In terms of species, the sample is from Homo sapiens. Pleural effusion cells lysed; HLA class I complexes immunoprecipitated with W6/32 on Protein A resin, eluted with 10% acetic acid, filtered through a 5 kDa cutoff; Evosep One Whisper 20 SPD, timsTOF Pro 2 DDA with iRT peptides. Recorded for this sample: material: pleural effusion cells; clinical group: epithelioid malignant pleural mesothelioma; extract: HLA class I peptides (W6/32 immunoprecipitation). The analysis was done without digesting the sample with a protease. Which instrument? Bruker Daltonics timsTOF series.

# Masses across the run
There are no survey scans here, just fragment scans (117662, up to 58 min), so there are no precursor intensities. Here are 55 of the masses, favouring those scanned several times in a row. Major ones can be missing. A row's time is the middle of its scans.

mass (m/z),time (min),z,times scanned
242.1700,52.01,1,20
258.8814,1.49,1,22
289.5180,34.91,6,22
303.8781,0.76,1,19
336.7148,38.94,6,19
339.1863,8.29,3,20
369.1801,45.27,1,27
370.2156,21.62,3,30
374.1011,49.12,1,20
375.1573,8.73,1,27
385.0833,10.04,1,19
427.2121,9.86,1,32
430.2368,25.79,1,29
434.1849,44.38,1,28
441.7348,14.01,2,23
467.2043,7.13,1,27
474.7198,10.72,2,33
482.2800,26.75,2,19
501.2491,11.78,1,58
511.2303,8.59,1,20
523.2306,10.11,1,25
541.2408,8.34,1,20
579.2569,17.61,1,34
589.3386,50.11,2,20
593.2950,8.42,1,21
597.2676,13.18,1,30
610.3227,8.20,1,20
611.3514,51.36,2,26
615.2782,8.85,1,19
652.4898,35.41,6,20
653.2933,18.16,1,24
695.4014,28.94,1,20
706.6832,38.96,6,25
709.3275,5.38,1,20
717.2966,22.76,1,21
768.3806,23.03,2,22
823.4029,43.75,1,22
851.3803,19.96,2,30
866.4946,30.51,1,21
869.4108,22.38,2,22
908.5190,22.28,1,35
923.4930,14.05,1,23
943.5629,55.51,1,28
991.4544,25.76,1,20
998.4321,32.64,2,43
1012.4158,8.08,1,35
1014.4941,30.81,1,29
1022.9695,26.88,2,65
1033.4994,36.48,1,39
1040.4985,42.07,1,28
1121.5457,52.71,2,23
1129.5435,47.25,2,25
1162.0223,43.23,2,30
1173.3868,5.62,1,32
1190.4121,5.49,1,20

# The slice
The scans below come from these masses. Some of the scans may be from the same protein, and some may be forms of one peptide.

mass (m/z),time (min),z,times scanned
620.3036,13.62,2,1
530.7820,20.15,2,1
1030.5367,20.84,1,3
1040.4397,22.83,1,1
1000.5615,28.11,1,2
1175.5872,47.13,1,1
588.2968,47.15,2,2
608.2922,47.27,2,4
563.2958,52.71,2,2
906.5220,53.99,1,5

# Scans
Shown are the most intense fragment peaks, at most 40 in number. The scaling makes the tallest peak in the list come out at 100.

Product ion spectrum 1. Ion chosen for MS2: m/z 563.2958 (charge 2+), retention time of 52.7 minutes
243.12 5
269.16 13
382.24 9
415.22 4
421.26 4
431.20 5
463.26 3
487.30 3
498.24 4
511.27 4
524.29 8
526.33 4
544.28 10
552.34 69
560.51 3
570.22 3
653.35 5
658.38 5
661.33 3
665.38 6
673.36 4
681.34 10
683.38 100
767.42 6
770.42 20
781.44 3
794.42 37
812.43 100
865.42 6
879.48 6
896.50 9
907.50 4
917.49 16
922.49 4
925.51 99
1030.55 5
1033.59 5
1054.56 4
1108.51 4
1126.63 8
Likeliest peptide: AELEMGLLHL
Est. probability: 99%
What each peak is:
m/z 269.16: y2+
m/z 382.24: y3+
m/z 463.26: y8++
m/z 552.34: y5+
m/z 683.38: y6+
m/z 794.42: y7-H2O+
m/z 812.43: y7+
m/z 907.50: y8-H2O+
m/z 925.51: y8+
m/z 1054.56: y9+

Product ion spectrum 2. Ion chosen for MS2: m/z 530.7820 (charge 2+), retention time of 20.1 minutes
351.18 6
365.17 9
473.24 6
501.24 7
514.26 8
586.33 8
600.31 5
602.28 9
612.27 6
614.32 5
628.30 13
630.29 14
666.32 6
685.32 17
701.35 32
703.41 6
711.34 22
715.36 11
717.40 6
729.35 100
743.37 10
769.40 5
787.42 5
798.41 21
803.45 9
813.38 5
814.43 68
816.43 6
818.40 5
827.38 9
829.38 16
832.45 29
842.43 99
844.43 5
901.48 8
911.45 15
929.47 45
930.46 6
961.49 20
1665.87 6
Likeliest peptide: VEERNTISL
Est. probability: 99%
What each peak is:
m/z 365.17: b6++
m/z 501.24: internal-ERNT
m/z 514.26: b4+
m/z 600.31: a5+
m/z 628.30: b5+
m/z 701.35: a6+
m/z 703.41: y6+
m/z 711.34: b6-H2O+
m/z 729.35: b6+
m/z 814.43: y7-H2O+
m/z 832.45: y7+
m/z 842.43: b7+
m/z 901.48: a8+
m/z 911.45: b8-H2O+
m/z 929.47: b8+
m/z 930.46: b8+ M+1
m/z 961.49: y8+

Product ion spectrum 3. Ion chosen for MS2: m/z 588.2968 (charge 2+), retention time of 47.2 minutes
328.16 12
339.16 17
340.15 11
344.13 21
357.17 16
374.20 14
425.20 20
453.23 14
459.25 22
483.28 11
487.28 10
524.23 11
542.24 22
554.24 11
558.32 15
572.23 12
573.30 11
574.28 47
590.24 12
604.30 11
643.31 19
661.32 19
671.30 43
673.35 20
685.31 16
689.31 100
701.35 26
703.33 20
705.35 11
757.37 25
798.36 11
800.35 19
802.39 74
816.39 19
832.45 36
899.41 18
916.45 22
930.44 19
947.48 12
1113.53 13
Likeliest peptide: VEDPTFLNQL
Est. probability: 99%
What each peak is:
m/z 344.13: b3+
m/z 357.17: y3-NH3+
m/z 374.20: y3+
m/z 459.25: internal-PTFL
m/z 487.28: y4+
m/z 524.23: b5-H2O+
m/z 542.24: b5+
m/z 573.30: internal-PTFLN
m/z 661.32: a6+
m/z 671.30: b6-H2O+
m/z 689.31: b6+
m/z 701.35: internal-PTFLNQ
m/z 802.39: b7+
m/z 832.45: y7+
m/z 899.41: b8-NH3+
m/z 916.45: b8+
m/z 930.44: y8-NH3+
m/z 947.48: y8+

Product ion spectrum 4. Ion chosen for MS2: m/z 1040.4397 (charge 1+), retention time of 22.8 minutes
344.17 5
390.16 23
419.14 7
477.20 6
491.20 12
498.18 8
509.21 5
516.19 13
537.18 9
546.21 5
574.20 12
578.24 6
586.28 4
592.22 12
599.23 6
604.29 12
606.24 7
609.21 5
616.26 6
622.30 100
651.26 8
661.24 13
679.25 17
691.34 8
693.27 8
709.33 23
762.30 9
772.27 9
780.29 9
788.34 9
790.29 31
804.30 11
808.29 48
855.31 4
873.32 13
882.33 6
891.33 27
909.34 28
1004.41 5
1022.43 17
Likeliest peptide: SEDSPYETL
Est. probability: 99%
What each peak is:
m/z 344.17: y3-H2O+
m/z 390.16: internal-PYE
m/z 419.14: b4+
m/z 477.20: internal-SPYE
m/z 491.20: internal-PYET
m/z 498.18: b5-H2O+
m/z 516.19: b5+
m/z 604.29: y5-H2O+
m/z 622.30: y5+
m/z 651.26: a6+
m/z 661.24: b6-H2O+
m/z 679.25: b6+
m/z 709.33: y6+
m/z 780.29: a7+
m/z 790.29: b7-H2O+
m/z 808.29: b7+
m/z 891.33: b8-H2O+
m/z 909.34: b8+
m/z 1022.43: parent-H2O+

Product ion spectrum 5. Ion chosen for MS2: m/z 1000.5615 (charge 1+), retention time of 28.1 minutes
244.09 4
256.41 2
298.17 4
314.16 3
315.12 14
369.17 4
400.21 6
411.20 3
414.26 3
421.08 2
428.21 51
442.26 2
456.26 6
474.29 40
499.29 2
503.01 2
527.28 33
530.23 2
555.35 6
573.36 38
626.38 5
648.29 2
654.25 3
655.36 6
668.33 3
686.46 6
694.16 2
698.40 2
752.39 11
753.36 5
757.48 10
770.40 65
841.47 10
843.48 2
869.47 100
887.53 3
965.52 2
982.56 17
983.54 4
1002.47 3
Likeliest peptide: NEAIVKDVL
Est. probability: 99%
What each peak is:
m/z 244.09: b2+
m/z 314.16: internal-EAI
m/z 315.12: b3+
m/z 411.20: b4-NH3+
m/z 428.21: b4+
m/z 442.26: internal-VKDV
m/z 456.26: y4-H2O+
m/z 474.29: y4+
m/z 527.28: b5+
m/z 555.35: y5-H2O+
m/z 573.36: y5+
m/z 655.36: b6+
m/z 686.46: y6+
m/z 752.39: b7-H2O+
m/z 753.36: b7-NH3+
m/z 757.48: y7+
m/z 770.40: b7+
m/z 841.47: a8+
m/z 869.47: b8+
m/z 982.56: parent-H2O+
m/z 983.54: parent-NH3+

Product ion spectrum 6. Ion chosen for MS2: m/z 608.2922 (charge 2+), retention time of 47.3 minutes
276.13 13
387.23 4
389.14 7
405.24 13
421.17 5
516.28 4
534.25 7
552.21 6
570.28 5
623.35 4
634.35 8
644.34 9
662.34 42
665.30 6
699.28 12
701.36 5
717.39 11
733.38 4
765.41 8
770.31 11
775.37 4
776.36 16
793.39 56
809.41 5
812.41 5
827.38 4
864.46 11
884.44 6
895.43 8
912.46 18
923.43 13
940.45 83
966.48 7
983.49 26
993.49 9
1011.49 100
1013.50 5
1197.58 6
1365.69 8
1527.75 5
Likeliest peptide: KLYQEMFAW
Est. probability: 99%
What each peak is:
m/z 276.13: y2+
m/z 387.23: b3-H2O+
m/z 389.14: internal-QEM
m/z 421.17: internal-YQE
m/z 516.28: b4-NH3+
m/z 534.25: internal-LYQE
m/z 552.21: internal-YQEM
m/z 634.35: a5+
m/z 644.34: b5-H2O+
m/z 662.34: b5+
m/z 775.37: b6-H2O+
m/z 776.36: b6-NH3+
m/z 793.39: b6+
m/z 912.46: a7+
m/z 923.43: b7-NH3+
m/z 940.45: b7+
m/z 983.49: a8+
m/z 993.49: b8-H2O+
m/z 1011.49: b8+

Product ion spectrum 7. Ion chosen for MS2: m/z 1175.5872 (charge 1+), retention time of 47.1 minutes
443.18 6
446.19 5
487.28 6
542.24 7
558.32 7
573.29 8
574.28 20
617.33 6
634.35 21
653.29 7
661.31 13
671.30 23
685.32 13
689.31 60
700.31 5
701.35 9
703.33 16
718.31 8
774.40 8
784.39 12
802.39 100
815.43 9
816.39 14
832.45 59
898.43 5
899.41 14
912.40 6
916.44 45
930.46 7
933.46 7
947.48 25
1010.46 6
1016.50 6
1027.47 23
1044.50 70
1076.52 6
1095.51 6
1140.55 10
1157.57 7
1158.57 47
The same neutral mass as scan 3, at another charge and at about the same time. Shared peaks include scan 3's b5+, b6+, b7+, b8+, y4+, y7+ and y8+.
Likeliest peptide: VEDPTFLNQL
Est. probability: 99%
What each peak is:
m/z 487.28: y4+
m/z 542.24: b5+
m/z 573.29: internal-PTFLN
m/z 617.33: y5-NH3+
m/z 634.35: y5+
m/z 661.31: a6+
m/z 671.30: b6-H2O+
m/z 689.31: b6+
m/z 701.35: internal-PTFLNQ
m/z 774.40: a7+
m/z 784.39: b7-H2O+
m/z 802.39: b7+
m/z 815.43: y7-NH3+
m/z 832.45: y7+
m/z 898.43: b8-H2O+
m/z 899.41: b8-NH3+
m/z 916.44: b8+
m/z 930.46: y8-NH3+
m/z 947.48: y8+
m/z 1016.50: a9+
m/z 1027.47: b9-NH3+
m/z 1044.50: b9+
m/z 1076.52: y9+
m/z 1157.57: parent-H2O+
m/z 1158.57: parent-NH3+

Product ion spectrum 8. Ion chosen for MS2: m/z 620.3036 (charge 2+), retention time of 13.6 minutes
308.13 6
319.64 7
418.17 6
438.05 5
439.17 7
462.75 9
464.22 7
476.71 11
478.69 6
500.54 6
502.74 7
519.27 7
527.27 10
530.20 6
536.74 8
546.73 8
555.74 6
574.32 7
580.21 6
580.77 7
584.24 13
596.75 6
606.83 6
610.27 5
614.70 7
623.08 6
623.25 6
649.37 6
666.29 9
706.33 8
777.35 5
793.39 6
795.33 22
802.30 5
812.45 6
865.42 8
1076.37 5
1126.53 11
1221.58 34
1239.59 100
Likeliest peptide: WENHVEGQKL
Est. probability: 90%
What each peak is:
m/z 418.17: b7-NH3++
m/z 462.75: y8++
m/z 527.27: y9++
m/z 574.32: y5+
m/z 666.29: b5+
m/z 793.39: y7-NH3+
m/z 795.33: b6+
m/z 1239.59: parent+

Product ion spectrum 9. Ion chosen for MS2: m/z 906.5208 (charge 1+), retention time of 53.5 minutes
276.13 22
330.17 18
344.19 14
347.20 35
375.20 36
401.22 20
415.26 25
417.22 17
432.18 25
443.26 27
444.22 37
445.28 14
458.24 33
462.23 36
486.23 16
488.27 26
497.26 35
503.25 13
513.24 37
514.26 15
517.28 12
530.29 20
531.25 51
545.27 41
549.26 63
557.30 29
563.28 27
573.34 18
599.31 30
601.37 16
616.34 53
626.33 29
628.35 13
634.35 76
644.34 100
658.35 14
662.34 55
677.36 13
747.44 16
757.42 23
Likeliest peptide: FAGVSSIIL
Est. probability: 99%
What each peak is:
m/z 276.13: b3+
m/z 347.20: a4+
m/z 375.20: b4+
m/z 444.22: b5-H2O+
m/z 462.23: b5+
m/z 531.25: b6-H2O+
m/z 549.26: b6+
m/z 634.35: a7+
m/z 644.34: b7-H2O+
m/z 662.34: b7+
m/z 757.42: b8-H2O+

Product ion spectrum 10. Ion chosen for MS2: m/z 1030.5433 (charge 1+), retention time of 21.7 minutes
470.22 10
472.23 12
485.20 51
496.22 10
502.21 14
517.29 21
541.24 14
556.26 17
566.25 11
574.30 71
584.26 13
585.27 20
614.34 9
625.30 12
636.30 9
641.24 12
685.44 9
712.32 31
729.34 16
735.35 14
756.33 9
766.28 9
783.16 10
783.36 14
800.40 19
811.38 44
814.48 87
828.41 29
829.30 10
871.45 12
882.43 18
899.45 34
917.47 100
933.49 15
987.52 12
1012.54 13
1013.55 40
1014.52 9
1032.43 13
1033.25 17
Likeliest peptide: SEERVQVAL
Est. probability: 99%
What each peak is:
m/z 485.20: b4-NH3+
m/z 502.21: b4+
m/z 584.26: b5-NH3+
m/z 685.44: y6+
m/z 712.32: b6-NH3+
m/z 729.34: b6+
m/z 811.38: b7-NH3+
m/z 814.48: y7+
m/z 828.41: b7+
m/z 871.45: a8+
m/z 882.43: b8-NH3+
m/z 899.45: b8+
m/z 1012.54: parent-H2O+
m/z 1013.55: parent-NH3+

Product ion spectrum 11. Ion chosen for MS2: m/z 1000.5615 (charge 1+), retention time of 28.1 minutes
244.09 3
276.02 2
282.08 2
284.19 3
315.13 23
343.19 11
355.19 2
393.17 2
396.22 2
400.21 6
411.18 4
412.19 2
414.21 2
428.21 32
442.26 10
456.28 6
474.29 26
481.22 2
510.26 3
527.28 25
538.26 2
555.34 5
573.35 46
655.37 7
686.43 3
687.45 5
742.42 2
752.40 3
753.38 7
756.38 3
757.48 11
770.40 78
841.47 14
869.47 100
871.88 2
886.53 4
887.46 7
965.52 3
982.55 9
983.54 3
The same precursor as scan 5 and at about the same time. Shared peaks include scan 5's b4+, b5+, b6+, b7+, b8+, y4+, y5+ and y7+.
Likeliest peptide: NEAIVKDVL
Est. probability: 99%
What each peak is:
m/z 244.09: b2+
m/z 284.19: internal-AIV
m/z 315.13: b3+
m/z 411.18: b4-NH3+
m/z 412.19: b4-NH3+ M+1
m/z 428.21: b4+
m/z 442.26: internal-VKDV
m/z 456.28: y4-H2O+
m/z 474.29: y4+
m/z 510.26: b5-NH3+
m/z 527.28: b5+
m/z 555.34: y5-H2O+
m/z 573.35: y5+
m/z 655.37: b6+
m/z 686.43: y6+
m/z 752.40: b7-H2O+
m/z 753.38: b7-NH3+
m/z 757.48: y7+
m/z 770.40: b7+
m/z 841.47: a8+
m/z 869.47: b8+
m/z 886.53: y8+
m/z 982.55: parent-H2O+
m/z 983.54: parent-NH3+

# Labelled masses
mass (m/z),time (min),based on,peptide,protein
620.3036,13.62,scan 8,WENHVEGQKL,DYNC1H1
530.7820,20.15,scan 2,VEERNTISL,DYNC1H1
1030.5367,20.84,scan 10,SEERVQVAL,DYNC1H1
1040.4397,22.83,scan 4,SEDSPYETL,DYNC1H1
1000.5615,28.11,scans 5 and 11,NEAIVKDVL,DYNC1H1
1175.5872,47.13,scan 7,VEDPTFLNQL,DYNC1H1
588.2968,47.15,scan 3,VEDPTFLNQL,DYNC1H1
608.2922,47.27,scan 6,KLYQEMFAW,DYNC1H1
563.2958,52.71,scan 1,AELEMGLLHL,DYNC1H1
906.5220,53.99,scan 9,FAGVSSIIL,DYNC1H1

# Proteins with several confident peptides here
- Scans 1, 2, 3, 4, 5, 6, 7, 8, 9, 10 and 11: 9 peptides of Cytoplasmic dynein 1 heavy chain 1 (DYNC1H1, Q14204). These scans cover residues 141-149, 187-196, 236-245, 673-682, 795-803, 981-989, 1315-1323, 1442-1450 and 1658-1666 of its 4646 residues.